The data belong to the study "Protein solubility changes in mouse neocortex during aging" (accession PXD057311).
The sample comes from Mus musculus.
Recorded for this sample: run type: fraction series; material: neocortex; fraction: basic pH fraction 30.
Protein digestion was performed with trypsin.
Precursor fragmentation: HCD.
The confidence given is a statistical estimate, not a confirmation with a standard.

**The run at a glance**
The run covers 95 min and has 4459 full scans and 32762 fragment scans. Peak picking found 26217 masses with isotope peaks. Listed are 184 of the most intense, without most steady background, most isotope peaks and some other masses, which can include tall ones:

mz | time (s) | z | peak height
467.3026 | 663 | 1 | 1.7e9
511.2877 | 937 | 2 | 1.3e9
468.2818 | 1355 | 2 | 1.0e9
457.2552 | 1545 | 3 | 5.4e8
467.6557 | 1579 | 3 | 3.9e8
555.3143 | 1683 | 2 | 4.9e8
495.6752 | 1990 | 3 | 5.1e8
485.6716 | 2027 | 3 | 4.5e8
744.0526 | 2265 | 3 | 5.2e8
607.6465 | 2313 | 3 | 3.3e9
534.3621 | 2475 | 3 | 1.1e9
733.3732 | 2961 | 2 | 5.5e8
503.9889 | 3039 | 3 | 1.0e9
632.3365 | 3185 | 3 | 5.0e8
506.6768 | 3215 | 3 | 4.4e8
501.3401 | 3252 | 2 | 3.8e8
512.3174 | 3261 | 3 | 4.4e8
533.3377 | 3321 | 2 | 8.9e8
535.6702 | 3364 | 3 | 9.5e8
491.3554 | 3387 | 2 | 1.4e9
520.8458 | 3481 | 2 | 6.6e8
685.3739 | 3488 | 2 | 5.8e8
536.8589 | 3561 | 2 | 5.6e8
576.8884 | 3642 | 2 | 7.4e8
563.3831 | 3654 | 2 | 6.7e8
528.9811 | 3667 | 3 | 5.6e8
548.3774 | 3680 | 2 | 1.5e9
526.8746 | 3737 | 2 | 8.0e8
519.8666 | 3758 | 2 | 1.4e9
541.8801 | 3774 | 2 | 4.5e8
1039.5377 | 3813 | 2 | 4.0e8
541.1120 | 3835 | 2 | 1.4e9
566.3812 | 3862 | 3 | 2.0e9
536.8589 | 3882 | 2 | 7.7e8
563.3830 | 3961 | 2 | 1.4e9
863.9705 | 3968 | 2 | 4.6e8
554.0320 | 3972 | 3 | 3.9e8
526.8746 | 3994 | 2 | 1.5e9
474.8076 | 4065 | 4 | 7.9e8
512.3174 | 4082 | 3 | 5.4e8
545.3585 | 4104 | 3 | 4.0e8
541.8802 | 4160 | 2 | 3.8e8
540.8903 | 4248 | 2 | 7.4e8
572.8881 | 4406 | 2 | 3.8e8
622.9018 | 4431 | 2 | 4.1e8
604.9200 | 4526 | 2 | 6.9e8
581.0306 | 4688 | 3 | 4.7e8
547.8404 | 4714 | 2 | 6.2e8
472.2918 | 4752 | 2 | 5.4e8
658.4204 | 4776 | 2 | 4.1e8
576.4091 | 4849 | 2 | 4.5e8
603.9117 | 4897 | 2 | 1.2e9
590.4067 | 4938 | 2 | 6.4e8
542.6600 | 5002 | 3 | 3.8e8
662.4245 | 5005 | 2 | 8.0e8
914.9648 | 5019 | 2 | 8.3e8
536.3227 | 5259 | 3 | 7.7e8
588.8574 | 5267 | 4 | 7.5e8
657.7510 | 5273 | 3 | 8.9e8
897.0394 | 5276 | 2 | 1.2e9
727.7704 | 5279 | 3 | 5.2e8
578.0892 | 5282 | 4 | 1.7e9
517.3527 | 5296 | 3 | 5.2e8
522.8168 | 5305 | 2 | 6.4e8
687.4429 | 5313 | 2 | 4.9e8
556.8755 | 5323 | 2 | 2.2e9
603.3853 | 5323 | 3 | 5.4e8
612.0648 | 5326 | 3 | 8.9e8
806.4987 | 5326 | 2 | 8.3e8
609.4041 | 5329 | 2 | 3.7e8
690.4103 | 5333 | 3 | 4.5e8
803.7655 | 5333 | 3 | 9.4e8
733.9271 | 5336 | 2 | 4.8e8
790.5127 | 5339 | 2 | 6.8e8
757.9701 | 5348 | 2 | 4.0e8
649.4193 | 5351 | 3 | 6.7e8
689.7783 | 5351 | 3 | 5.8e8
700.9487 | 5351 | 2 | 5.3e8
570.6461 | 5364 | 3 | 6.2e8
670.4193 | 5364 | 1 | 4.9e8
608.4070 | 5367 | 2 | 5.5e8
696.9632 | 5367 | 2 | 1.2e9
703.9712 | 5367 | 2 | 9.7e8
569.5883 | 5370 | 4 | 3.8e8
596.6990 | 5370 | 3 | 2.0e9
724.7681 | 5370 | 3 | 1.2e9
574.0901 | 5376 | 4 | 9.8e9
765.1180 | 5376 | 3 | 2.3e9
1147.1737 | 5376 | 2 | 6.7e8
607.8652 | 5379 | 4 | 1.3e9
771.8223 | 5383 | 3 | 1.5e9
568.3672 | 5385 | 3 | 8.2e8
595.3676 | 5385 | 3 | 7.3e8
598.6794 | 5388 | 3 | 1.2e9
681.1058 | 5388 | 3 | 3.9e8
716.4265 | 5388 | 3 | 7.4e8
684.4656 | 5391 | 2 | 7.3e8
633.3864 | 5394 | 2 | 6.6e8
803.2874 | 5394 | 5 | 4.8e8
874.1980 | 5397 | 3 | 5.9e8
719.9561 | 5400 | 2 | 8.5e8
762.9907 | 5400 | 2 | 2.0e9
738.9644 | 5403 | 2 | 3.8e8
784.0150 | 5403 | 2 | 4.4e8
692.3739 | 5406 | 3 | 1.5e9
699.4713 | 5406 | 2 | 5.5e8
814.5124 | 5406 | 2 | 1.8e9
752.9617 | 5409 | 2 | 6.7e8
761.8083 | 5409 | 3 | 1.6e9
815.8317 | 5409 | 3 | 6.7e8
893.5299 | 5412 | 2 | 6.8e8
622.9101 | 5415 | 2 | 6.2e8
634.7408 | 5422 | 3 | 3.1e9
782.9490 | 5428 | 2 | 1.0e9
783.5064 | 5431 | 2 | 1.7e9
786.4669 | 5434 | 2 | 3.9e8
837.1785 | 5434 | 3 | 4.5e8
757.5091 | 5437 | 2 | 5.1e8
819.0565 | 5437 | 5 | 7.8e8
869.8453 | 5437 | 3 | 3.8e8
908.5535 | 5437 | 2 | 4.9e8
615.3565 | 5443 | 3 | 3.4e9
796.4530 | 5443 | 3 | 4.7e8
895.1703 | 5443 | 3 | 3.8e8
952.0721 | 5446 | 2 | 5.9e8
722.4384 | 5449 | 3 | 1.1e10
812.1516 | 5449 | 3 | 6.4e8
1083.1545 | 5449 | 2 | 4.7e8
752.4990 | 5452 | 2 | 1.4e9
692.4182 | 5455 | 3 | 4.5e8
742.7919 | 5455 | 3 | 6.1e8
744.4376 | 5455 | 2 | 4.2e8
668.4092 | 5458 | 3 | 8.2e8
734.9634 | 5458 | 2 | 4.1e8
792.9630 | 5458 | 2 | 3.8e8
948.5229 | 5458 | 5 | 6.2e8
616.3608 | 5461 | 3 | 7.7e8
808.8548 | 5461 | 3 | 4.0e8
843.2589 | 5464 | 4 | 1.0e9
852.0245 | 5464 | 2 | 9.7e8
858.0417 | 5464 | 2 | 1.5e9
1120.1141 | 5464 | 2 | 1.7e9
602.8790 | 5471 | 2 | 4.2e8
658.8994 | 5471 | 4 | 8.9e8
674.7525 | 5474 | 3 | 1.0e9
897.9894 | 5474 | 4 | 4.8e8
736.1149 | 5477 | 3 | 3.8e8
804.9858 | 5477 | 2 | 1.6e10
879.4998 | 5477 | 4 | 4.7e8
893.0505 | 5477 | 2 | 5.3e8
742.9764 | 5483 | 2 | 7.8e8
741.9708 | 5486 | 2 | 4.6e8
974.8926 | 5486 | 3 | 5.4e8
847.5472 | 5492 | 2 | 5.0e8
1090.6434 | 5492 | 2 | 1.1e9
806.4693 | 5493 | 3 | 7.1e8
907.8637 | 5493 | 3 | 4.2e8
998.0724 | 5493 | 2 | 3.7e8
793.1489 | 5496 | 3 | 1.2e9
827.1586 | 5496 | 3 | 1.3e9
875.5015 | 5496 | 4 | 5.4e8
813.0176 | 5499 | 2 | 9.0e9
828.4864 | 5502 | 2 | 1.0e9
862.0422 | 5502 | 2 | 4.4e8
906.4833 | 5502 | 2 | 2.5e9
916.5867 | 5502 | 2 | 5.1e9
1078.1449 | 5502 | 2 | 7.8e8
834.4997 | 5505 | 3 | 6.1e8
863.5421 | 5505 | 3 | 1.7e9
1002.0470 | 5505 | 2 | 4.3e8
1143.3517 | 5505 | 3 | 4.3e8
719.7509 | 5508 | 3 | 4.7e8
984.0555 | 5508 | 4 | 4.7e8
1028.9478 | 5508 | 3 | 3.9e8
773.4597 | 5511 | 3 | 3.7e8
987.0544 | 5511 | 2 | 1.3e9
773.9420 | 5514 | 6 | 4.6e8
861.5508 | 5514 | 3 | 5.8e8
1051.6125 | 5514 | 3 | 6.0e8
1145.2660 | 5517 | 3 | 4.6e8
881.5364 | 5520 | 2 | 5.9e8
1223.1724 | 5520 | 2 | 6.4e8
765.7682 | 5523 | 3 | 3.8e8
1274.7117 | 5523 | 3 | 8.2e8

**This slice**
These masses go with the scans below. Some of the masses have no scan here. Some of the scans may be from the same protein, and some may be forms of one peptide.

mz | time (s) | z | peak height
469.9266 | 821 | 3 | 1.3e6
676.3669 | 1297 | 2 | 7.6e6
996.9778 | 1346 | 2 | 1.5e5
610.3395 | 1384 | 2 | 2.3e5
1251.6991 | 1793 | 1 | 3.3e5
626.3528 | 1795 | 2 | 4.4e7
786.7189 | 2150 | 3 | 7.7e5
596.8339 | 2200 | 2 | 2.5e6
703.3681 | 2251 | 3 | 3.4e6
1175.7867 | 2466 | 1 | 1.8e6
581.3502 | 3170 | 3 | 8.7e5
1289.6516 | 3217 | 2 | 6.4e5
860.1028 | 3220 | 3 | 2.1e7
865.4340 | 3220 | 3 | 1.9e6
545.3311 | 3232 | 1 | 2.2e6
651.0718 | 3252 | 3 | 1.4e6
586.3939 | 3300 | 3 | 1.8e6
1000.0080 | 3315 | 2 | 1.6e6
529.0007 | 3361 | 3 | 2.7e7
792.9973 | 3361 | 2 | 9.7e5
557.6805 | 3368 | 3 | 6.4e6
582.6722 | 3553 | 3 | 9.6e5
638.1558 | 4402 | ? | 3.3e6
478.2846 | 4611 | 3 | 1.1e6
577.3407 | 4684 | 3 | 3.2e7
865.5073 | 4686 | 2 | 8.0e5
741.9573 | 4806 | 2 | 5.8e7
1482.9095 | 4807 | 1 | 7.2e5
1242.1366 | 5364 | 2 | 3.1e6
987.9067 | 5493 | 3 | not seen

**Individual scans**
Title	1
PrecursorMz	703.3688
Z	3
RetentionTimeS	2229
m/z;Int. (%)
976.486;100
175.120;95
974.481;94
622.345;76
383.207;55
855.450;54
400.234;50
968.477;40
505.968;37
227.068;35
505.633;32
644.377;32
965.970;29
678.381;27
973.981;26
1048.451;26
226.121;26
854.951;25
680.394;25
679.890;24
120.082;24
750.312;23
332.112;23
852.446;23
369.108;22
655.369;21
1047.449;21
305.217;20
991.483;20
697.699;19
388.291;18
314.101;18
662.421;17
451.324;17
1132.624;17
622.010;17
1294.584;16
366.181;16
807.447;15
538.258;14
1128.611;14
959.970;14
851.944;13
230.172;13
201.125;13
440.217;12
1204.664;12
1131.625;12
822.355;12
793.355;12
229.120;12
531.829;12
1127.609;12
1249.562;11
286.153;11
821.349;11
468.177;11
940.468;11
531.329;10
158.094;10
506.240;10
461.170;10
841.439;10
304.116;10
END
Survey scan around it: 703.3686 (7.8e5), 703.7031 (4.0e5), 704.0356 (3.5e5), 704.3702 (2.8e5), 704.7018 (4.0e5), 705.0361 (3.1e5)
Ranked matches:
* [+42.0106]-SDSFDRAPEQTK[+304.2071]PQR | 90%
Protein: Polyadenylate-binding protein-interacting protein 1 (Paip1, Q8VE62)
What each peak is: 175.120 [y1] | 383.207 [y3-NH3] | 400.234 [y3] | 227.068 [b2-H2O] | 644.377 [y8^2] | 1048.451 [b9+i] | 680.394 [y9^2+i] | 679.890 [y9^2] | 120.082 [immonium F] | 750.312 [b6] | 332.112 [b3] | 1047.449 [b9] | 305.217 [tag ion] | 314.101 [b3-H2O] | 662.421 [int QTK[+304.2071]] | 622.010 [y13^3] | 793.355 [a7] | 531.829 [y6^2+i] | 286.153 [y2-NH3] | 821.349 [b7] | 531.329 [y6^2] | 158.094 [y1-NH3] | 506.240 [int SFDR] | 461.170 [b4-H2O] | 304.116 [a3]

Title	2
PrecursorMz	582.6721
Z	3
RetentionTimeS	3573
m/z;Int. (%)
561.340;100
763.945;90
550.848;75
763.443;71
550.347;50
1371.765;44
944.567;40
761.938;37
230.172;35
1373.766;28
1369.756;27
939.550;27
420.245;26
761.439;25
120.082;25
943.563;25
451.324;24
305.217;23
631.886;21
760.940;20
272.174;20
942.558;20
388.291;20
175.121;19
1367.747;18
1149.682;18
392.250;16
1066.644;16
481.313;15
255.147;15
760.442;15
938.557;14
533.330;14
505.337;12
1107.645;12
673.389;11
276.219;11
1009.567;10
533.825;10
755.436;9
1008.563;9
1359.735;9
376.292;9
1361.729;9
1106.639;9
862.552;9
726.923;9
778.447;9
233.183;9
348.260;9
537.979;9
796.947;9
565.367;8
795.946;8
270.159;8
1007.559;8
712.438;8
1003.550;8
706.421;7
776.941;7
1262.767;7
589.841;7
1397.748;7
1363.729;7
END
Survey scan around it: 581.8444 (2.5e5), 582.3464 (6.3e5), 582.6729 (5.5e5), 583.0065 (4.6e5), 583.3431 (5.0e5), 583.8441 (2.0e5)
Ranked matches:
* [+304.2071]-DLM[+15.9949]GFGTK[+304.2071]PR | 90%
Protein: Serine/threonine-protein kinase mTOR (Mtor, Q9JLN9)
What each peak is: 561.340 [p-CH4SO^3] | 420.245 [b1] | 120.082 [immonium F] | 305.217 [tag ion] | 272.174 [y2] | 175.121 [y1] | 1149.682 [y8-CH4SO] | 392.250 [a1] | 1066.644 [y7] | 255.147 [y2-NH3] | 533.330 [b2] | 505.337 [a2] | 673.389 [b4-CH4SO] | 533.825 [y7^2] | 862.552 [y5] | 1262.767 [y9-CH4SO]

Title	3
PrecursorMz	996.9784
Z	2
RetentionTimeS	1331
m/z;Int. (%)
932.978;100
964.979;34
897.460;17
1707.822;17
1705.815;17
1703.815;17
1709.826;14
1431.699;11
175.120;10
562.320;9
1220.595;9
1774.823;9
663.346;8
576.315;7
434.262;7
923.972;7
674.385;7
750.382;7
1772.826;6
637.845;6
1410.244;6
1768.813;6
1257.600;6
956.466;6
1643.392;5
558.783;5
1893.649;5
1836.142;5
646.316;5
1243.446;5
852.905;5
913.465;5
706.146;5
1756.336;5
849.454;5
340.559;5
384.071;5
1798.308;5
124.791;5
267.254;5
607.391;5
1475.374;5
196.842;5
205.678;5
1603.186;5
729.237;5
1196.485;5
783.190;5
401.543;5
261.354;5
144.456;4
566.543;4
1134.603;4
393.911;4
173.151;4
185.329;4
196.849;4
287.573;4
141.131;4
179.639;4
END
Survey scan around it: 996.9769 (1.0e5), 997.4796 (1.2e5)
Ranked matches:
* [+304.2071]-EQM[+15.9949]M[+15.9949]NSSVSSGSGSLR | 90%
Protein: Disks large homolog 1 (Dlg1, Q811D0)
What each peak is: 964.979 [p-CH4SO^2] | 175.120 [y1] | 562.320 [b2] | 1220.595 [y13-CH4SO] | 663.346 [y7] | 576.315 [y6] | 434.262 [b1] | 750.382 [y8] | 646.316 [y7-NH3] | 849.454 [y9]

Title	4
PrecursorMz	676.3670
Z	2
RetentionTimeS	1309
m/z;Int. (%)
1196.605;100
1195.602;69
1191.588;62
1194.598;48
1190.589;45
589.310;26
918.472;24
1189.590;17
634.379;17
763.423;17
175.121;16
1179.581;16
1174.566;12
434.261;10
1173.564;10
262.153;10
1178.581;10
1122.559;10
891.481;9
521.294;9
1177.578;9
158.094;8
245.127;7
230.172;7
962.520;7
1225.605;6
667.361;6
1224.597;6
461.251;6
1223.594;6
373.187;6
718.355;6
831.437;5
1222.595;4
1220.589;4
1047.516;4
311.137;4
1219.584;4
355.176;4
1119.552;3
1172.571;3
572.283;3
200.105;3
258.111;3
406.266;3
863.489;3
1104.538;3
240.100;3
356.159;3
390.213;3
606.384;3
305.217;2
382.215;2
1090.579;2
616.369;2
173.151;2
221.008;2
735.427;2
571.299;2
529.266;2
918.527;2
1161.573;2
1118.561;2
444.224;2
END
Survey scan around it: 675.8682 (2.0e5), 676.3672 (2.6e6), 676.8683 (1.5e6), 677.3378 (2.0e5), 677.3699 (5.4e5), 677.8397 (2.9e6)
Ranked matches:
* [+304.2071]-ESLEQAQSR | 99%
Protein: Rap guanine nucleotide exchange factor 2 (Rapgef2, Q8CHG7)
What each peak is: 589.310 [y5] | 918.472 [y8] | 634.379 [b3] | 763.423 [b4] | 175.121 [y1] | 434.261 [b1] | 262.153 [y2] | 891.481 [b5] | 521.294 [b2] | 158.094 [y1-NH3] | 245.127 [y2-NH3] | 962.520 [b6] | 667.361 [p-H2O^2] | 461.251 [y4] | 373.187 [y3-NH3] | 718.355 [y6] | 831.437 [y7] | 572.283 [y5-NH3] | 406.266 [a1] | 863.489 [a5] | 390.213 [y3] | 606.384 [a3] | 305.217 [tag ion] | 1090.579 [b7] | 616.369 [b3-H2O] | 735.427 [a4] | 571.299 [y5-H2O] | 444.224 [y4-NH3]

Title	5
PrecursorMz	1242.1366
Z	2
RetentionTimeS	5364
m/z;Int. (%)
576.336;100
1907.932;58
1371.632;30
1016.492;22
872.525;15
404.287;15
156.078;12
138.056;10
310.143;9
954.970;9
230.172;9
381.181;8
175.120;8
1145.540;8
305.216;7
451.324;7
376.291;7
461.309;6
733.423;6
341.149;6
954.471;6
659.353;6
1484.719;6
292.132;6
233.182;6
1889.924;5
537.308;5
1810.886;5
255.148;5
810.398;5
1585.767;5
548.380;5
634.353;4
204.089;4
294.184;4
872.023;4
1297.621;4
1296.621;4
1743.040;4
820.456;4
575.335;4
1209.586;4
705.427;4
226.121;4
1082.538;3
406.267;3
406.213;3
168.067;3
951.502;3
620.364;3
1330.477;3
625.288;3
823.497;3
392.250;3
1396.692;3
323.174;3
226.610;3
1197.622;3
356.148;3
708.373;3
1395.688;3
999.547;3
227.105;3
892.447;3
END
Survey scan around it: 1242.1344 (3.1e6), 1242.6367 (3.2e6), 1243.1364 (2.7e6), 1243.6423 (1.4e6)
Ranked matches:
* [+304.2071]-VGDPPQTLPEEPMEVQGAER | 99%
Protein: Large proline-rich protein BAG6 (Bag6, Q9Z1R2)
What each peak is: 576.336 [b3] | 1907.932 [y17] | 1371.632 [y12] | 1016.492 [y9] | 404.287 [b1] | 310.143 [int DPP] | 954.970 [y17^2+i] | 175.120 [y1] | 1145.540 [y10] | 305.216 [tag ion] | 376.291 [a1] | 461.309 [b2] | 954.471 [y17^2] | 659.353 [y6] | 1484.719 [y13] | 1889.924 [y17-H2O] | 537.308 [int PPQTL] | 1810.886 [y16] | 1585.767 [y14] | 226.121 [int PQ] | 323.174 [int PPQ] | 356.148 [int PEE] | 999.547 [b7] | 227.105 [int PE]

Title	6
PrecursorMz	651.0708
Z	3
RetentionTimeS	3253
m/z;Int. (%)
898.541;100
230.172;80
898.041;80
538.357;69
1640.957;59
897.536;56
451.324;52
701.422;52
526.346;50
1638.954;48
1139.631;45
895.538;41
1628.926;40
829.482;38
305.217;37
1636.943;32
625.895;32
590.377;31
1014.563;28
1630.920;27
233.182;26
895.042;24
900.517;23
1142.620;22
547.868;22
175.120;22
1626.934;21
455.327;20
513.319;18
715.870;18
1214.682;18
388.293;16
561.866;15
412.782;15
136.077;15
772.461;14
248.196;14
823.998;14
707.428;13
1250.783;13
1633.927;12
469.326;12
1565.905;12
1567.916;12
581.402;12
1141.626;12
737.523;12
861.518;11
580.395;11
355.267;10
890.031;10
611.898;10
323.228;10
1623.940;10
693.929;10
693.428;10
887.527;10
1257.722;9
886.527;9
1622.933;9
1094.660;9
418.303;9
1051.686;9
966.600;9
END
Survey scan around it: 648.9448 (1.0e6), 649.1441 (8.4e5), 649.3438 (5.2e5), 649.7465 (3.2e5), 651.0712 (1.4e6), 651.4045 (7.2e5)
Ranked matches:
* [+304.2071]-K[+304.2071]SLNAGAYSK[+304.2071] | 99%
Protein: Palmitoyl-protein thioesterase 1 (Ppt1, O88531)
What each peak is: 538.357 [y2] | 451.324 [y1] | 701.422 [y3] | 526.346 [b4^2] | 829.482 [y5] | 305.217 [tag ion] | 625.895 [b7^2] | 590.377 [b6^2] | 1014.563 [y7] | 900.517 [y6] | 1214.682 [y9] | 561.866 [b5^2] | 412.782 [b2^2] | 136.077 [immonium Y] | 772.461 [y4] | 707.428 [b8^2] | 1250.783 [b7] | 469.326 [b3^2] | 737.523 [b1] | 1051.686 [b4]

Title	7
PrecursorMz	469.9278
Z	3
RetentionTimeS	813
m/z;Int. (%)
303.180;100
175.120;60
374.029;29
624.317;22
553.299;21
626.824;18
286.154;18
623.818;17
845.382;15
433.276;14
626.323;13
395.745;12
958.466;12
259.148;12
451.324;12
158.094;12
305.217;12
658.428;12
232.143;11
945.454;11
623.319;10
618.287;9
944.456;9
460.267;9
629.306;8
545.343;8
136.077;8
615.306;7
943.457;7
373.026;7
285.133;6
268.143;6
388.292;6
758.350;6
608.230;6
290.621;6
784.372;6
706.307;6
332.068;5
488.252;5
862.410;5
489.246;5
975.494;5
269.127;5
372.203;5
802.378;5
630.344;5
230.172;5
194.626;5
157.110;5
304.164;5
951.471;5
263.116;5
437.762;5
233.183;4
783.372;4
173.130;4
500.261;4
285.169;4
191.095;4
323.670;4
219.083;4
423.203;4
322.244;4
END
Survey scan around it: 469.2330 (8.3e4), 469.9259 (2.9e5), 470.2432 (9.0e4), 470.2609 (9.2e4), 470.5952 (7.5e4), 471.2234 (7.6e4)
Ranked matches:
* [+304.2071]-QLSEEERGR | 99%
Protein: ER membrane protein complex subunit 10 (Emc10, Q3TAS6)
What each peak is: 175.120 [y1] | 845.382 [y7-NH3] | 433.276 [b1] | 958.466 [y8-NH3] | 259.148 [y4^2] | 158.094 [y1-NH3] | 305.217 [tag ion] | 232.143 [y2] | 629.306 [y5-NH3] | 758.350 [y6-NH3] | 488.252 [y8^2] | 862.410 [y7] | 975.494 [y8] | 194.626 [y3^2] | 157.110 [y1-H2O] | 500.261 [y4-NH3] | 323.670 [y5^2]

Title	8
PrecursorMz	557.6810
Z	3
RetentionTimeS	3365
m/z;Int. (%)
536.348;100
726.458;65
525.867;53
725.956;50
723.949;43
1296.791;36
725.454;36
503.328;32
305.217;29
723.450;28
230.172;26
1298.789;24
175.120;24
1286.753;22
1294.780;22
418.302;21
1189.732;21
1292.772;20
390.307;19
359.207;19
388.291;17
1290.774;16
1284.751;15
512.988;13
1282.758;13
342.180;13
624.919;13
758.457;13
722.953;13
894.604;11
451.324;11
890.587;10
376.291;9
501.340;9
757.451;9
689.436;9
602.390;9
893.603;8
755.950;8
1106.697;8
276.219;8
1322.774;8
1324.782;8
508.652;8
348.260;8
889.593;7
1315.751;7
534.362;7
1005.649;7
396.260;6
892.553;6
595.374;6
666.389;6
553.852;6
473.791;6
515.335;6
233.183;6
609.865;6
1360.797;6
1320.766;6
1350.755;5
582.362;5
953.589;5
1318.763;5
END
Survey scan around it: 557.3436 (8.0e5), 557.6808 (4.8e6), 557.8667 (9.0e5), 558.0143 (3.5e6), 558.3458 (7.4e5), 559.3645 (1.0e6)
Ranked matches:
* [+304.2071]-LM[+15.9949]TLTK[+304.2071]PSR | 99%
Protein: Rap guanine nucleotide exchange factor 2 (Rapgef2, Q8CHG7)
What each peak is: 536.348 [p-CH4SO^3] | 503.328 [y6^2] | 305.217 [tag ion] | 175.120 [y1] | 418.302 [b1] | 1189.732 [y8-CH4SO] | 390.307 [a1] | 359.207 [y3] | 342.180 [y3-NH3] | 501.340 [b2-CH4SO] | 602.390 [b3-CH4SO] | 1106.697 [y7] | 1005.649 [y6] | 396.260 [y4^2] | 666.389 [b3] | 553.852 [y7^2]

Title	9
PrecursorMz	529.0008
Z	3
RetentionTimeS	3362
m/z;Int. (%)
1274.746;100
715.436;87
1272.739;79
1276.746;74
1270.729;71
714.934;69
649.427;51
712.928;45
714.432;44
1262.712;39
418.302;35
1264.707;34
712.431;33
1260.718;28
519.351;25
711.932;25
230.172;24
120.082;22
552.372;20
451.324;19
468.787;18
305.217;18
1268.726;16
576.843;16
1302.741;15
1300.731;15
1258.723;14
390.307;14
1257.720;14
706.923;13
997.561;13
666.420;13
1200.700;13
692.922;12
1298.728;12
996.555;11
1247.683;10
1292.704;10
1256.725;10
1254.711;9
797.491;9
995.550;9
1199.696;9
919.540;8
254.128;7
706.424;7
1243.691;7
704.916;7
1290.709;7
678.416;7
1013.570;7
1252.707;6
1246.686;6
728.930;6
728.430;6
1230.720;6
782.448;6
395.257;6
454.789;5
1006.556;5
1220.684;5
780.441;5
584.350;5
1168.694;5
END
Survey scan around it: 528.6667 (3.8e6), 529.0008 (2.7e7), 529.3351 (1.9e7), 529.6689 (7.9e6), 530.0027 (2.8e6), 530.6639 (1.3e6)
Ranked matches:
* [+304.2071]-ITFNRPTK[+304.2071] | 99%
Protein: Enoyl-CoA delta isomerase 3, peroxisomal (Eci3, Q78JN3) (or a close relative)
What each peak is: 649.427 [y3] | 418.302 [b1] | 519.351 [b2] | 120.082 [immonium F] | 552.372 [y2] | 451.324 [y1] | 468.787 [b5^2] | 305.217 [tag ion] | 390.307 [a1] | 666.420 [b3] | 919.540 [b5-NH3] | 584.350 [y7^2]

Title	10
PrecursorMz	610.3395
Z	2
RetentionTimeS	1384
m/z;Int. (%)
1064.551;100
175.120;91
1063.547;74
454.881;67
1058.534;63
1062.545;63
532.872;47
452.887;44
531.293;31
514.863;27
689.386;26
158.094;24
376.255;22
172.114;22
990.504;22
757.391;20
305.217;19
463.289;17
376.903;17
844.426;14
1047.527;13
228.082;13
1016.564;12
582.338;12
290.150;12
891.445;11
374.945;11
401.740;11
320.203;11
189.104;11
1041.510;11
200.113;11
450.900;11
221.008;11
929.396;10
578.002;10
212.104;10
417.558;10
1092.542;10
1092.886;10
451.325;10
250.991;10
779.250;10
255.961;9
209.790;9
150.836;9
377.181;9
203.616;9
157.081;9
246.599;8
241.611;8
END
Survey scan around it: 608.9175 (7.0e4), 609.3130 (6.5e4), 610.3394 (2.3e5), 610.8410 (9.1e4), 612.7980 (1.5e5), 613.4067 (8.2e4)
Ranked matches:
* [+304.2071]-ASPEIQDR | 95%
Protein: Voltage-dependent T-type calcium channel subunit alpha (Cacna1g, Q5SUF7)
What each peak is: 175.120 [y1] | 531.293 [y4] | 689.386 [b4] | 158.094 [y1-NH3] | 376.255 [b1] | 757.391 [y6] | 305.217 [tag ion] | 463.289 [b2] | 844.426 [y7] | 290.150 [y2]

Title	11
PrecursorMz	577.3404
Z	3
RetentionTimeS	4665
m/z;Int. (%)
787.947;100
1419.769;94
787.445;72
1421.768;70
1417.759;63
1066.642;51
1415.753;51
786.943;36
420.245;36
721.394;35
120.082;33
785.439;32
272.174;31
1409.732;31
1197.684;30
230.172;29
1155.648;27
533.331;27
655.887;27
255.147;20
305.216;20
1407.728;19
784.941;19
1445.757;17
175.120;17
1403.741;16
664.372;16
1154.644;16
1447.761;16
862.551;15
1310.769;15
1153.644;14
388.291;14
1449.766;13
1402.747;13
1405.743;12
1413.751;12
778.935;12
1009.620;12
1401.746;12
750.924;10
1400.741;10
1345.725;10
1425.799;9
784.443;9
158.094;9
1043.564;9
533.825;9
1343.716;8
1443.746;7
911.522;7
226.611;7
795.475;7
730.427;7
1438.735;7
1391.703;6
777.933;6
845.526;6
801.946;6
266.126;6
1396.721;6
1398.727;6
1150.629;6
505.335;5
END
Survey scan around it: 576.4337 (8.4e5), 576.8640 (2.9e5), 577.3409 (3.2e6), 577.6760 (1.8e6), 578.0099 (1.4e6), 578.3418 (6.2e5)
Compared with scan 2, this peptide measures about 16.00 Da lighter. The peaks in common include that scan's b1, b2, y1, y2, y5, y7 and y7^2.
Ranked matches:
* [+304.2071]-DLMGFGTK[+304.2071]PR | 99%
Protein: Serine/threonine-protein kinase mTOR (Mtor, Q9JLN9)
What each peak is: 1066.642 [y7] | 420.245 [b1] | 721.394 [b4] | 120.082 [immonium F] | 272.174 [y2] | 1197.684 [y8] | 533.331 [b2] | 655.887 [y9^2] | 255.147 [y2-NH3] | 305.216 [tag ion] | 175.120 [y1] | 664.372 [b3] | 862.551 [y5] | 1310.769 [y9] | 1009.620 [y6] | 158.094 [y1-NH3] | 533.825 [y7^2] | 845.526 [y5-NH3] | 505.335 [a2]

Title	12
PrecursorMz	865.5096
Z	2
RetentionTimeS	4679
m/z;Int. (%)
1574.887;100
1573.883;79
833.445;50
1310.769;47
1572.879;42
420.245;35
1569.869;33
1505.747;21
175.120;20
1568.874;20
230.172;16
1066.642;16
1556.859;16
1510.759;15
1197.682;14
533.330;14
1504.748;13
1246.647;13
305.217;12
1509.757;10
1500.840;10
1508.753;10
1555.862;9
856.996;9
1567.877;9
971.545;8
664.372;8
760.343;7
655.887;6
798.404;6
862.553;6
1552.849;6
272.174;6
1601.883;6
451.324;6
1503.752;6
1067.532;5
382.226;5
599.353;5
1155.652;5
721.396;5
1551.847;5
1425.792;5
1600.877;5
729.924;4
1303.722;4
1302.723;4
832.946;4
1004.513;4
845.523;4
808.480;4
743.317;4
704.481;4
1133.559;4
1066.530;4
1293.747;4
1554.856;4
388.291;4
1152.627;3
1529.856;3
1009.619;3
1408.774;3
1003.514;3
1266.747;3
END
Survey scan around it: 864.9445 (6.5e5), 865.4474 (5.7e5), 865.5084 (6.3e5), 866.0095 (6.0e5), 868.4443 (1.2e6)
Same neutral mass as scan 11, in a different charge state and at about the same time. Recurring here: scan 11's y1, y2, y5, y6, y7, y8, y9 and y9^2.
Ranked matches:
* [+304.2071]-DLMGFGTK[+304.2071]PR | 99%
Protein: Serine/threonine-protein kinase mTOR (Mtor, Q9JLN9)
What each peak is: 1310.769 [y9] | 420.245 [b1] | 175.120 [y1] | 1066.642 [y7] | 1197.682 [y8] | 533.330 [b2] | 305.217 [tag ion] | 856.996 [p-NH3^2] | 664.372 [b3] | 655.887 [y9^2] | 862.553 [y5] | 272.174 [y2] | 721.396 [b4] | 729.924 [b8^2] | 845.523 [y5-NH3] | 704.481 [y3] | 1293.747 [y9-NH3] | 1009.619 [y6]

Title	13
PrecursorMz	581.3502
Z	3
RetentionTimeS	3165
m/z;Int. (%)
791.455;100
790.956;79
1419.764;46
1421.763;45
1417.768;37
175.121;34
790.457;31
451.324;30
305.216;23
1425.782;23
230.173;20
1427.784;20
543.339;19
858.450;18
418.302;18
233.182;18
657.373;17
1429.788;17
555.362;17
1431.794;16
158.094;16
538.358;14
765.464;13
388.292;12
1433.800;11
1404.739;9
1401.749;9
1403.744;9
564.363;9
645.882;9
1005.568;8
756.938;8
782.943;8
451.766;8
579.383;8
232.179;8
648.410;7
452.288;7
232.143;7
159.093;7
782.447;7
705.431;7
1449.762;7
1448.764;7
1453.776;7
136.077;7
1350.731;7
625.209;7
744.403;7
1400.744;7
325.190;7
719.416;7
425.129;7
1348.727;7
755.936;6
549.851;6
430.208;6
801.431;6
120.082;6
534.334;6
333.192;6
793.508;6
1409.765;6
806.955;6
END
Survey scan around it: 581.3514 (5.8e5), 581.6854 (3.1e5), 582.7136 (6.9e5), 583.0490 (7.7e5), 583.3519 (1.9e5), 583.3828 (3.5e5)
Ranked matches:
* [+304.2071]-FK[+304.2071]GGSPLNTGR | 99%
Protein: Collagen alpha-3(VI) chain (Col6a3, E9PWQ3)
What each peak is: 175.121 [y1] | 305.216 [tag ion] | 543.339 [b5^2] | 858.450 [y9] | 657.373 [y6] | 158.094 [y1-NH3] | 645.882 [y10^2] | 648.410 [b7^2] | 452.288 [b1] | 232.143 [y2] | 705.431 [b8^2] | 744.403 [y7] | 430.208 [y4-NH3] | 801.431 [y8] | 120.082 [immonium F] | 534.334 [b5-H2O^2] | 333.192 [y3]

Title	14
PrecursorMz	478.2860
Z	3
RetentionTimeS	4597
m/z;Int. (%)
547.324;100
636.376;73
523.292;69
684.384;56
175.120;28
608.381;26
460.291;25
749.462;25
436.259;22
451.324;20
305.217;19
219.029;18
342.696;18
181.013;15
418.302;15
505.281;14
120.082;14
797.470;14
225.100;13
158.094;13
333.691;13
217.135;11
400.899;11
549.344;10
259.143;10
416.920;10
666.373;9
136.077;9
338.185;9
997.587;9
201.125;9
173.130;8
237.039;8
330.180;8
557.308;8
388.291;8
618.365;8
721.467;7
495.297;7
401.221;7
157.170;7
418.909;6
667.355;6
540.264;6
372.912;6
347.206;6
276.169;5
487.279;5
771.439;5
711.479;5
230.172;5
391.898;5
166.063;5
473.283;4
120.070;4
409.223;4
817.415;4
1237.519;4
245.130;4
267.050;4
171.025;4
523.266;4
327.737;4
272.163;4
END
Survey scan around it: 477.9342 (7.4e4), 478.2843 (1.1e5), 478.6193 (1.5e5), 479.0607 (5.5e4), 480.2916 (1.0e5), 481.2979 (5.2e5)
Ranked matches:
* [+304.2071]-MSLIHSIATR | 99%
Protein: Mediator of RNA polymerase II transcription subunit 23 (Med23, Q80YQ2)
What each peak is: 547.324 [y5] | 636.376 [b3] | 523.292 [b2] | 684.384 [y6] | 175.120 [y1] | 608.381 [a3] | 460.291 [y4] | 749.462 [b4] | 436.259 [b1] | 305.217 [tag ion] | 342.696 [y6^2] | 505.281 [b2-H2O] | 797.470 [y7] | 225.100 [int HS] | 158.094 [y1-NH3] | 333.691 [y6-H2O^2] | 259.143 [y2-NH3] | 666.373 [y6-H2O] | 338.185 [int IHS] | 997.587 [y9] | 201.125 [int SL] | 173.130 [int SL-CO] | 330.180 [y3-NH3] | 618.365 [b3-H2O] | 721.467 [a4] | 495.297 [a2] | 667.355 [y6-NH3] | 347.206 [y3] | 276.169 [y2] | 487.279 [b6^2] | 409.223 [int HSIA] | 272.163 [int SIA]

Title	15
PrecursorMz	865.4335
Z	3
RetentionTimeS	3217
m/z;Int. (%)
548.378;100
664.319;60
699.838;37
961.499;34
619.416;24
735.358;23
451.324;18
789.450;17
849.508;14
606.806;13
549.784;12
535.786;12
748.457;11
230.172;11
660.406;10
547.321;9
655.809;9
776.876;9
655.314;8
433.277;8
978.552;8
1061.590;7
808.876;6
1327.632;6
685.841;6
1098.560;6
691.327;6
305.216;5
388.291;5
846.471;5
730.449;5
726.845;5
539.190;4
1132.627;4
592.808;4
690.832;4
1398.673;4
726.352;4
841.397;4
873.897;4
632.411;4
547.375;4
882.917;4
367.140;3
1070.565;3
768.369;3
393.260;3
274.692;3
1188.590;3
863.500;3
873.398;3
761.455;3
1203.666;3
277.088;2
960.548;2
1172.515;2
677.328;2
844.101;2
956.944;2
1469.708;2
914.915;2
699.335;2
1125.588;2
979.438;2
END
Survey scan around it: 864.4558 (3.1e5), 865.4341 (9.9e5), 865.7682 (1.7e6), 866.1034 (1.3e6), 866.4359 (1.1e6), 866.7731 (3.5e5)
Ranked matches:
* [+304.2071]-QNLEGDHNDAAM[+15.9949]ETEAPK[+304.2071] | 99%
Protein: Heat shock 70 kDa protein 4L (Hspa4l, P48722)
What each peak is: 548.378 [y2] | 664.319 [b9^2] | 699.838 [b10^2] | 961.499 [b6] | 619.416 [y3] | 735.358 [b11^2] | 451.324 [y1] | 789.450 [b4] | 849.508 [y5] | 606.806 [b8^2] | 549.784 [b7^2] | 748.457 [y4] | 660.406 [b3] | 547.321 [b2] | 655.809 [b9-NH3^2] | 655.314 [b9-H2O^2] | 433.277 [b1] | 978.552 [y6] | 1061.590 [y7-CH4SO] | 808.876 [b12^2] | 1327.632 [b9] | 1098.560 [b7] | 691.327 [b10-NH3^2] | 305.216 [tag ion] | 846.471 [b5] | 730.449 [y4-H2O] | 726.845 [b11-NH3^2] | 1132.627 [y8-CH4SO] | 690.832 [b10-H2O^2] | 1398.673 [b10] | 726.352 [b11-H2O^2] | 873.897 [b13^2+i] | 632.411 [a3] | 367.140 [int DHN] | 1070.565 [a7] | 274.692 [y2^2] | 873.398 [b13^2] | 761.455 [a4] | 1203.666 [y9-CH4SO] | 277.088 [int M[+15.9949]E] | 960.548 [y6-H2O] | 844.101 [p-CH4SO^3] | 1469.708 [b11] | 914.915 [b14-H2O^2] | 1125.588 [y7] | 979.438 [b15-H2O^2]

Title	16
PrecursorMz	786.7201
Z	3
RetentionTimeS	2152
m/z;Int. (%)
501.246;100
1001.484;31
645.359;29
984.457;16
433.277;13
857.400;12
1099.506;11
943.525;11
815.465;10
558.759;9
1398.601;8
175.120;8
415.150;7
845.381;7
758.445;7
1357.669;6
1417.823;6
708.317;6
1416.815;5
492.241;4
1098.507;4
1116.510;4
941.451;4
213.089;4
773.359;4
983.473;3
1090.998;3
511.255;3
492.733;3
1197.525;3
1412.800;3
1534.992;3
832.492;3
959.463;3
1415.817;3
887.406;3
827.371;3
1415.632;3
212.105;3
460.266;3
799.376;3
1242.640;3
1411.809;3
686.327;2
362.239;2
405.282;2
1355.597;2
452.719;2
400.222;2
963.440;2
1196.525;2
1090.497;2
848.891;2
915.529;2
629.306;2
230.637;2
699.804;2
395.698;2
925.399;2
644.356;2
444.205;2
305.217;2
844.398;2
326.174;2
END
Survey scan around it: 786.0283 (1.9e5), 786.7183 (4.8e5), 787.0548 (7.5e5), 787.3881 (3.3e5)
Ranked matches:
* [+304.2071]-GAPDLGQPSDDPNSGGERER | 99%
Protein: Inhibitory synaptic factor 1 (Insyn1, Q8CD60)
What each peak is: 501.246 [y9^2] | 1001.484 [y9] | 645.359 [b4] | 984.457 [y9-NH3] | 433.277 [b2] | 857.400 [y16^2] | 943.525 [b7] | 815.465 [b6] | 558.759 [y10^2] | 1398.601 [y13-NH3] | 175.120 [y1] | 415.150 [int PSDD] | 758.445 [b5] | 1357.669 [b11] | 708.317 [y13^2] | 492.241 [y9-H2O^2] | 1098.507 [y10-H2O] | 1116.510 [y10] | 213.089 [int PD] | 773.359 [y7-NH3] | 983.473 [y9-H2O] | 511.255 [int PDLGQ] | 492.733 [y9-NH3^2] | 887.406 [y8-NH3] | 1415.632 [y13] | 212.105 [int PN] | 460.266 [y3] | 1242.640 [b10] | 686.327 [y6-NH3] | 362.239 [b1] | 405.282 [a2] | 452.719 [y8^2] | 963.440 [y18^2] | 848.891 [y16-NH3^2] | 915.529 [a7] | 629.306 [y5-NH3] | 230.637 [y3^2] | 699.804 [y13-NH3^2] | 395.698 [y7^2] | 444.205 [y8-NH3^2] | 305.217 [tag ion] | 326.174 [int PDL]

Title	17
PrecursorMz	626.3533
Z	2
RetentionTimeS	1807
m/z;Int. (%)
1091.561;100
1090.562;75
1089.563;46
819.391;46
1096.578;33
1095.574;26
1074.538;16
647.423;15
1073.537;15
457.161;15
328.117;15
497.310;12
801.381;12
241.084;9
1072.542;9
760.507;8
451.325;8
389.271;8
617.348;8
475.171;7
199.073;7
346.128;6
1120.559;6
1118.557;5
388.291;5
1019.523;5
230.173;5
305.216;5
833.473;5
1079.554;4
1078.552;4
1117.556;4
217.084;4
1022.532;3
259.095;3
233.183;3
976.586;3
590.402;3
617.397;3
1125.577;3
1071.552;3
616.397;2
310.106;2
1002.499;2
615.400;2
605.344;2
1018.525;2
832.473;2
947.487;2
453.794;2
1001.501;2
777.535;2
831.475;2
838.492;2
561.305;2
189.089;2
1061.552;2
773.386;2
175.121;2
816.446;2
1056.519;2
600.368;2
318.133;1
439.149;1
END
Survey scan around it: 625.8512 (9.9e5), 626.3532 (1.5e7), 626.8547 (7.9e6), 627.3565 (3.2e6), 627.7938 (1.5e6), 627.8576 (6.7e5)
Ranked matches:
* [+42.0106]-SESELGRK[+304.2071] | 99%
Protein: MICOS complex subunit Mic10 (Micos10, Q7TNS2)
What each peak is: 647.423 [y3-NH3] | 457.161 [b4-H2O] | 328.117 [b3-H2O] | 497.310 [y6^2] | 801.381 [b7] | 241.084 [b2-H2O] | 760.507 [y4-NH3] | 451.325 [y1] | 389.271 [y4^2] | 617.348 [p-H2O^2] | 475.171 [b4] | 346.128 [b3] | 305.216 [tag ion] | 259.095 [b2] | 976.586 [y6-NH3] | 590.402 [y2-NH3] | 453.794 [y5^2] | 777.535 [y4] | 773.386 [a7] | 318.133 [a3]

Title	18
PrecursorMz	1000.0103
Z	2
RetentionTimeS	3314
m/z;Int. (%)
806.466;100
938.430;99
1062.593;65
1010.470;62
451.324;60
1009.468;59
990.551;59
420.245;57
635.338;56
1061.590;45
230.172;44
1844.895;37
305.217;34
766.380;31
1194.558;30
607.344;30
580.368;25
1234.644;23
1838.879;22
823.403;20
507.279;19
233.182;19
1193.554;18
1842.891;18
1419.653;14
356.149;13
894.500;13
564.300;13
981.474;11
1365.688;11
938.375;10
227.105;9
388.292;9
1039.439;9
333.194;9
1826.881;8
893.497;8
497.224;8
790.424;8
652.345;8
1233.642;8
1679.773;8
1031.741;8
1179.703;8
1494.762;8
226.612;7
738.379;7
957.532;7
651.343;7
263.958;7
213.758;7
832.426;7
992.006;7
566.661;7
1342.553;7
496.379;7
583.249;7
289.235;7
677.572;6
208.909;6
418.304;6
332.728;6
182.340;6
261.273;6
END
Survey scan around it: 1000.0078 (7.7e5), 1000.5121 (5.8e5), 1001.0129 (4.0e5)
Ranked matches:
* [+304.2071]-DSGAMGDAPSPEEK[+304.2071] | 99%
Protein: Tyrosine--tRNA ligase (Yars1, A2A7S7)
What each peak is: 806.466 [y4] | 938.430 [b7] | 1010.470 [b8+i] | 451.324 [y1] | 1009.468 [b8] | 990.551 [y6] | 420.245 [b1] | 635.338 [b4] | 1061.590 [y7] | 305.217 [tag ion] | 766.380 [b5] | 607.344 [a4] | 580.368 [y2] | 823.403 [b6] | 507.279 [b2] | 1193.554 [b10] | 1419.653 [b12] | 356.149 [int PEE] | 564.300 [b3] | 981.474 [a8] | 227.105 [int PE] | 893.497 [y5] | 1233.642 [y9] | 738.379 [a5]

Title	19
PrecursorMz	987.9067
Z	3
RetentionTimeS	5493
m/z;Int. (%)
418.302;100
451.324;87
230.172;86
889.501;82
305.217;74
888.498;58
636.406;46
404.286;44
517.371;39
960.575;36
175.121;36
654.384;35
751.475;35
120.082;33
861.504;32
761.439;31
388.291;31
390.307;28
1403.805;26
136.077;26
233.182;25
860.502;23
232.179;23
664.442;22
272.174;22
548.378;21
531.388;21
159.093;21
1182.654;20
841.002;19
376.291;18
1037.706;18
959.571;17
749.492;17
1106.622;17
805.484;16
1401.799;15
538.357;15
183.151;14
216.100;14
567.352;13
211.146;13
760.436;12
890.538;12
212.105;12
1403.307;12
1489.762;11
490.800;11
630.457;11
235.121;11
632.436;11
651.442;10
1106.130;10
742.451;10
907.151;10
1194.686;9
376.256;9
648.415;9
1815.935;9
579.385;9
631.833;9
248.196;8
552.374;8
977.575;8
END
Ranked matches:
* [+304.2071]-IVFSPEEAK[+304.2071]AVSSQMIGQK[+304.2071] | 99%
Protein: Succinate--CoA ligase [ADP-forming] subunit beta, mitochondrial (Sucla2, Q9Z2I9)
What each peak is: 418.302 [b1] | 451.324 [y1] | 305.217 [tag ion] | 636.406 [y3] | 517.371 [b2] | 751.475 [b4] | 120.082 [immonium F] | 390.307 [a1] | 664.442 [b3] | 1182.654 [y8] | 841.002 [b10^2] | 959.571 [b6-H2O] | 749.492 [y4] | 1106.622 [b7] | 805.484 [b9^2] | 890.538 [b11^2] | 1106.130 [y15^2] | 579.385 [y2] | 977.575 [b6]

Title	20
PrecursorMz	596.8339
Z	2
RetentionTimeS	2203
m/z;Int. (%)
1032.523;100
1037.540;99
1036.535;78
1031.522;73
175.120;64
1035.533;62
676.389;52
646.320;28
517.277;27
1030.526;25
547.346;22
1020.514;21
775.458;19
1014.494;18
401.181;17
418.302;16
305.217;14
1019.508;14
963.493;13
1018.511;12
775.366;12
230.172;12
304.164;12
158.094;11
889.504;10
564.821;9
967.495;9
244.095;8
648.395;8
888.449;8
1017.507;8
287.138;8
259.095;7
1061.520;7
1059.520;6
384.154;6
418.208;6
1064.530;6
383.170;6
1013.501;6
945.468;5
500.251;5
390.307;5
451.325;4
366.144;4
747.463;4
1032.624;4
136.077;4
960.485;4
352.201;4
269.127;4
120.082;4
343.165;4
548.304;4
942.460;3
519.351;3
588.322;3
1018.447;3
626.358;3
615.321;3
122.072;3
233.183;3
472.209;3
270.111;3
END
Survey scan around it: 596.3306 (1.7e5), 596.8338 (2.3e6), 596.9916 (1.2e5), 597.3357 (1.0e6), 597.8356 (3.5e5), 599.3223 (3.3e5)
Ranked matches:
* [+304.2071]-LEEVNER | 99%
Protein: Transient receptor potential cation channel subfamily M member 3 (Trpm3, J9SQF3)
What each peak is: 175.120 [y1] | 676.389 [b3] | 646.320 [y5] | 517.277 [y4] | 547.346 [b2] | 775.458 [b4] | 401.181 [y3-NH3] | 418.302 [b1] | 305.217 [tag ion] | 775.366 [y6] | 304.164 [y2] | 158.094 [y1-NH3] | 889.504 [b5] | 648.395 [a3] | 287.138 [y2-NH3] | 418.208 [y3] | 500.251 [y4-NH3] | 390.307 [a1] | 747.463 [a4] | 343.165 [int EVN] | 519.351 [a2] | 588.322 [p-NH3^2] | 472.209 [int EEVN]

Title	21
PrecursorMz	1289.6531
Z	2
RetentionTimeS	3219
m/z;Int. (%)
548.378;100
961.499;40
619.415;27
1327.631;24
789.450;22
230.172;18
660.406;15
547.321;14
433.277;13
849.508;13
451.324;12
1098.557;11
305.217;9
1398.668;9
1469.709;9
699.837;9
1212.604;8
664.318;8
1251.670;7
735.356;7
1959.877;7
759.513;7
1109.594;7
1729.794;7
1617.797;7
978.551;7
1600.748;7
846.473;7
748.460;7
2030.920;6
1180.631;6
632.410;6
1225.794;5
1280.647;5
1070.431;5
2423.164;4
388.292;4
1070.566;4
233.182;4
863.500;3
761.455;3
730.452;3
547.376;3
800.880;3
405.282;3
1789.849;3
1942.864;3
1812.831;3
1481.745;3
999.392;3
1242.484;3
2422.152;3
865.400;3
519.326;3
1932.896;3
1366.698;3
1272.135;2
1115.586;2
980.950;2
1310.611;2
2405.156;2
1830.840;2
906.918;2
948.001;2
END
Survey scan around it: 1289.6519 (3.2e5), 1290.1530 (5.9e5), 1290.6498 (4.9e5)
Against scan 15, this peptide measures about 15.99 Da lighter. Recurring here: scan 15's b11, b11^2, y1, y2, y3, y4, y5 and y6. Shifted by that mass, divided by the ion's charge: scan 15's b12^2 to 800.880, b13^2 to 865.400, y7 to 1109.594.
Ranked matches:
* [+304.2071]-QNLEGDHNDAAMETEAPK[+304.2071] | 99%
Protein: Heat shock 70 kDa protein 4L (Hspa4l, P48722)
What each peak is: 548.378 [y2] | 961.499 [b6] | 619.415 [y3] | 1327.631 [b9] | 789.450 [b4] | 660.406 [b3] | 547.321 [b2] | 433.277 [b1] | 849.508 [y5] | 451.324 [y1] | 1098.557 [b7] | 305.217 [tag ion] | 1398.668 [b10] | 1469.709 [b11] | 699.837 [b10^2] | 1212.604 [b8] | 664.318 [b9^2] | 1251.670 [y9] | 735.356 [b11^2] | 1959.877 [b15] | 1109.594 [y7] | 1729.794 [b13] | 1617.797 [y12] | 978.551 [y6] | 1600.748 [b12] | 846.473 [b5] | 748.460 [y4] | 2030.920 [b16] | 1180.631 [y8] | 632.410 [a3] | 1280.647 [p-H2O^2] | 1070.566 [a7] | 761.455 [a4] | 730.452 [y4-H2O] | 800.880 [b12^2] | 405.282 [a1] | 1789.849 [y14] | 1942.864 [b15-NH3] | 1812.831 [b14-H2O] | 865.400 [b13^2] | 519.326 [a2] | 1366.698 [y10] | 1310.611 [b9-NH3] | 1830.840 [b14] | 906.918 [b14-H2O^2]

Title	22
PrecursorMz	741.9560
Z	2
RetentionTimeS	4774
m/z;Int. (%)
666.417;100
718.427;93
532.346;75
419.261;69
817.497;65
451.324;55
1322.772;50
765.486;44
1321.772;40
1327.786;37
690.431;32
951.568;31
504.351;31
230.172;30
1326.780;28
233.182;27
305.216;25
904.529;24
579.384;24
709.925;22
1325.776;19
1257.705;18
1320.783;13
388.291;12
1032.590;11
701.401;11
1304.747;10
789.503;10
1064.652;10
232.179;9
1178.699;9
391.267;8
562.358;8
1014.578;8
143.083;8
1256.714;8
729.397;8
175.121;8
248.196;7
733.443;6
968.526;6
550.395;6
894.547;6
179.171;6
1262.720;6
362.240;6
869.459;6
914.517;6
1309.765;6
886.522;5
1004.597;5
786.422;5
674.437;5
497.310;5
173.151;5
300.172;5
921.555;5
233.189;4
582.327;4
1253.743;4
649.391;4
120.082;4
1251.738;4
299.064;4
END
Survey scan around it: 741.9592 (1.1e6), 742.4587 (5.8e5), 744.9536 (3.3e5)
Ranked matches:
* [+304.2071]-NLWVSQK[+304.2071] | 99%
Protein: Neurofascin (Nfasc, A0A087WPX3)
What each peak is: 666.417 [y3] | 718.427 [b3] | 532.346 [b2] | 419.261 [b1] | 817.497 [b4] | 451.324 [y1] | 765.486 [y4] | 690.431 [a3] | 951.568 [y5] | 504.351 [a2] | 305.216 [tag ion] | 904.529 [b5] | 579.384 [y2] | 1032.590 [b6] | 701.401 [b3-NH3] | 789.503 [a4] | 1064.652 [y6] | 391.267 [a1] | 562.358 [y2-NH3] | 1014.578 [b6-H2O] | 733.443 [p-NH3^2] | 886.522 [b5-H2O] | 1004.597 [a6] | 300.172 [int LW] | 649.391 [y3-NH3]

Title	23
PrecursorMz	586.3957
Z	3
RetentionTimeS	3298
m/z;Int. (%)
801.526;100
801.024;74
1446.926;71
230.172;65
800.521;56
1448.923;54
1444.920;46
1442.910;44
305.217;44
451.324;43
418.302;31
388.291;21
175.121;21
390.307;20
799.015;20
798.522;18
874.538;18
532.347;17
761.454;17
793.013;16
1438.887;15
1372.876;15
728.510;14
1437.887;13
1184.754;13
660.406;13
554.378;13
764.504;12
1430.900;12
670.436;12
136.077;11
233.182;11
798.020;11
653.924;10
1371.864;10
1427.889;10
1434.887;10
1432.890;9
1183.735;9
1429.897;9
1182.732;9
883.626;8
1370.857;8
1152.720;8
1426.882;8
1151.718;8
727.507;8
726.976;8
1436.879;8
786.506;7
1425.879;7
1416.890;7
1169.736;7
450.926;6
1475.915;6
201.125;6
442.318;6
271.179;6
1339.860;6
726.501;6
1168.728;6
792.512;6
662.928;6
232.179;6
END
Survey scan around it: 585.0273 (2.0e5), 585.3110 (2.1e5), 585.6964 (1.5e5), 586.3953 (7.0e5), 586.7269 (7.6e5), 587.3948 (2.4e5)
Ranked matches:
* [+304.2071]-INQTIK[+304.2071]K[+304.2071] | 90%
Protein: Heat shock 70 kDa protein 4L (Hspa4l, P48722)
What each peak is: 305.217 [tag ion] | 451.324 [y1] | 418.302 [b1] | 390.307 [a1] | 874.538 [b5] | 532.347 [b2] | 761.454 [b4] | 660.406 [b3] | 670.436 [y6^2] | 653.924 [b6^2] | 883.626 [y2] | 442.318 [y2^2] | 1339.860 [y6]

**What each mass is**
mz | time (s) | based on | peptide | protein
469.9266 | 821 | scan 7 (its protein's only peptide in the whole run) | [+304.2071]-QLSEEERGR | Emc10 (rests on one peptide)
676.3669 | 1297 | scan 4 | [+304.2071]-ESLEQAQSR | Rapgef2
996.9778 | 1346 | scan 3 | [+304.2071]-EQM[+15.9949]M[+15.9949]NSSVSSGSGSLR | Dlg1
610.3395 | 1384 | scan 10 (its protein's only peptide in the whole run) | [+304.2071]-ASPEIQDR | Cacna1g (rests on one peptide)
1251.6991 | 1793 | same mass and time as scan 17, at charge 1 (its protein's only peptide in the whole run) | [+42.0106]-SESELGRK[+304.2071] | Micos10 (rests on one peptide)
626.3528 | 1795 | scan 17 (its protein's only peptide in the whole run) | [+42.0106]-SESELGRK[+304.2071] | Micos10 (rests on one peptide)
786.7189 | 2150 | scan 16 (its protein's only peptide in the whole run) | [+304.2071]-GAPDLGQPSDDPNSGGERER | Insyn1 (rests on one peptide)
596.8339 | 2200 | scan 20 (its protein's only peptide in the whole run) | [+304.2071]-LEEVNER | Trpm3 (rests on one peptide)
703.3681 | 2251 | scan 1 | [+42.0106]-SDSFDRAPEQTK[+304.2071]PQR | Paip1
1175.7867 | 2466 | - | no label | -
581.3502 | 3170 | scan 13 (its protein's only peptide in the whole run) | [+304.2071]-FK[+304.2071]GGSPLNTGR | Col6a3 (rests on one peptide)
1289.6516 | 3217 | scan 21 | [+304.2071]-QNLEGDHNDAAMETEAPK[+304.2071] | Hspa4l
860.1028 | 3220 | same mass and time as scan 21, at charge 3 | [+304.2071]-QNLEGDHNDAAMETEAPK[+304.2071] | Hspa4l
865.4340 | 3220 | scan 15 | [+304.2071]-QNLEGDHNDAAM[+15.9949]ETEAPK[+304.2071] | Hspa4l
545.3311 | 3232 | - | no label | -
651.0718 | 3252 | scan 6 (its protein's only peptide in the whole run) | [+304.2071]-K[+304.2071]SLNAGAYSK[+304.2071] | Ppt1 (rests on one peptide)
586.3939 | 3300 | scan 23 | [+304.2071]-INQTIK[+304.2071]K[+304.2071] | Hspa4l
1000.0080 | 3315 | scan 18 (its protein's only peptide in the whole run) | [+304.2071]-DSGAMGDAPSPEEK[+304.2071] | Yars1 (rests on one peptide)
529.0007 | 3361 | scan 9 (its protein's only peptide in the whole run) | [+304.2071]-ITFNRPTK[+304.2071] | Eci3 (or a close relative) (rests on one peptide)
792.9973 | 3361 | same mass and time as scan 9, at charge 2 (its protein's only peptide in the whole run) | [+304.2071]-ITFNRPTK[+304.2071] | Eci3 (or a close relative) (rests on one peptide)
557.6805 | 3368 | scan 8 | [+304.2071]-LM[+15.9949]TLTK[+304.2071]PSR | Rapgef2
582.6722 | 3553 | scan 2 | [+304.2071]-DLM[+15.9949]GFGTK[+304.2071]PR | Mtor
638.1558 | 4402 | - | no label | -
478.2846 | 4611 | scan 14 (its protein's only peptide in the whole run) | [+304.2071]-MSLIHSIATR | Med23 (rests on one peptide)
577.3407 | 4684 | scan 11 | [+304.2071]-DLMGFGTK[+304.2071]PR | Mtor
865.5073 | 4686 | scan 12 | [+304.2071]-DLMGFGTK[+304.2071]PR | Mtor
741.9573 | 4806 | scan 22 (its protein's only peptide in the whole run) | [+304.2071]-NLWVSQK[+304.2071] | Nfasc (rests on one peptide)
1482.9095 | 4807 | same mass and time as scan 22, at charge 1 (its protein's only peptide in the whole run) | [+304.2071]-NLWVSQK[+304.2071] | Nfasc (rests on one peptide)
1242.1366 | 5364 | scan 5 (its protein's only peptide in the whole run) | [+304.2071]-VGDPPQTLPEEPMEVQGAER | Bag6 (rests on one peptide)
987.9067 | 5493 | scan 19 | [+304.2071]-IVFSPEEAK[+304.2071]AVSSQMIGQK[+304.2071] | Sucla2

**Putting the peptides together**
- Scans 4 and 8: 2 peptides of Rap guanine nucleotide exchange factor 2 (Rapgef2, Q8CHG7). These scans cover residues 385-393 and 1314-1322 of its 1496 residues.
- Scans 15, 21 and 23: 2 peptides of Heat shock 70 kDa protein 4L (Hspa4l, P48722). These scans cover residues 501-518 and 568-574 of its 838 residues.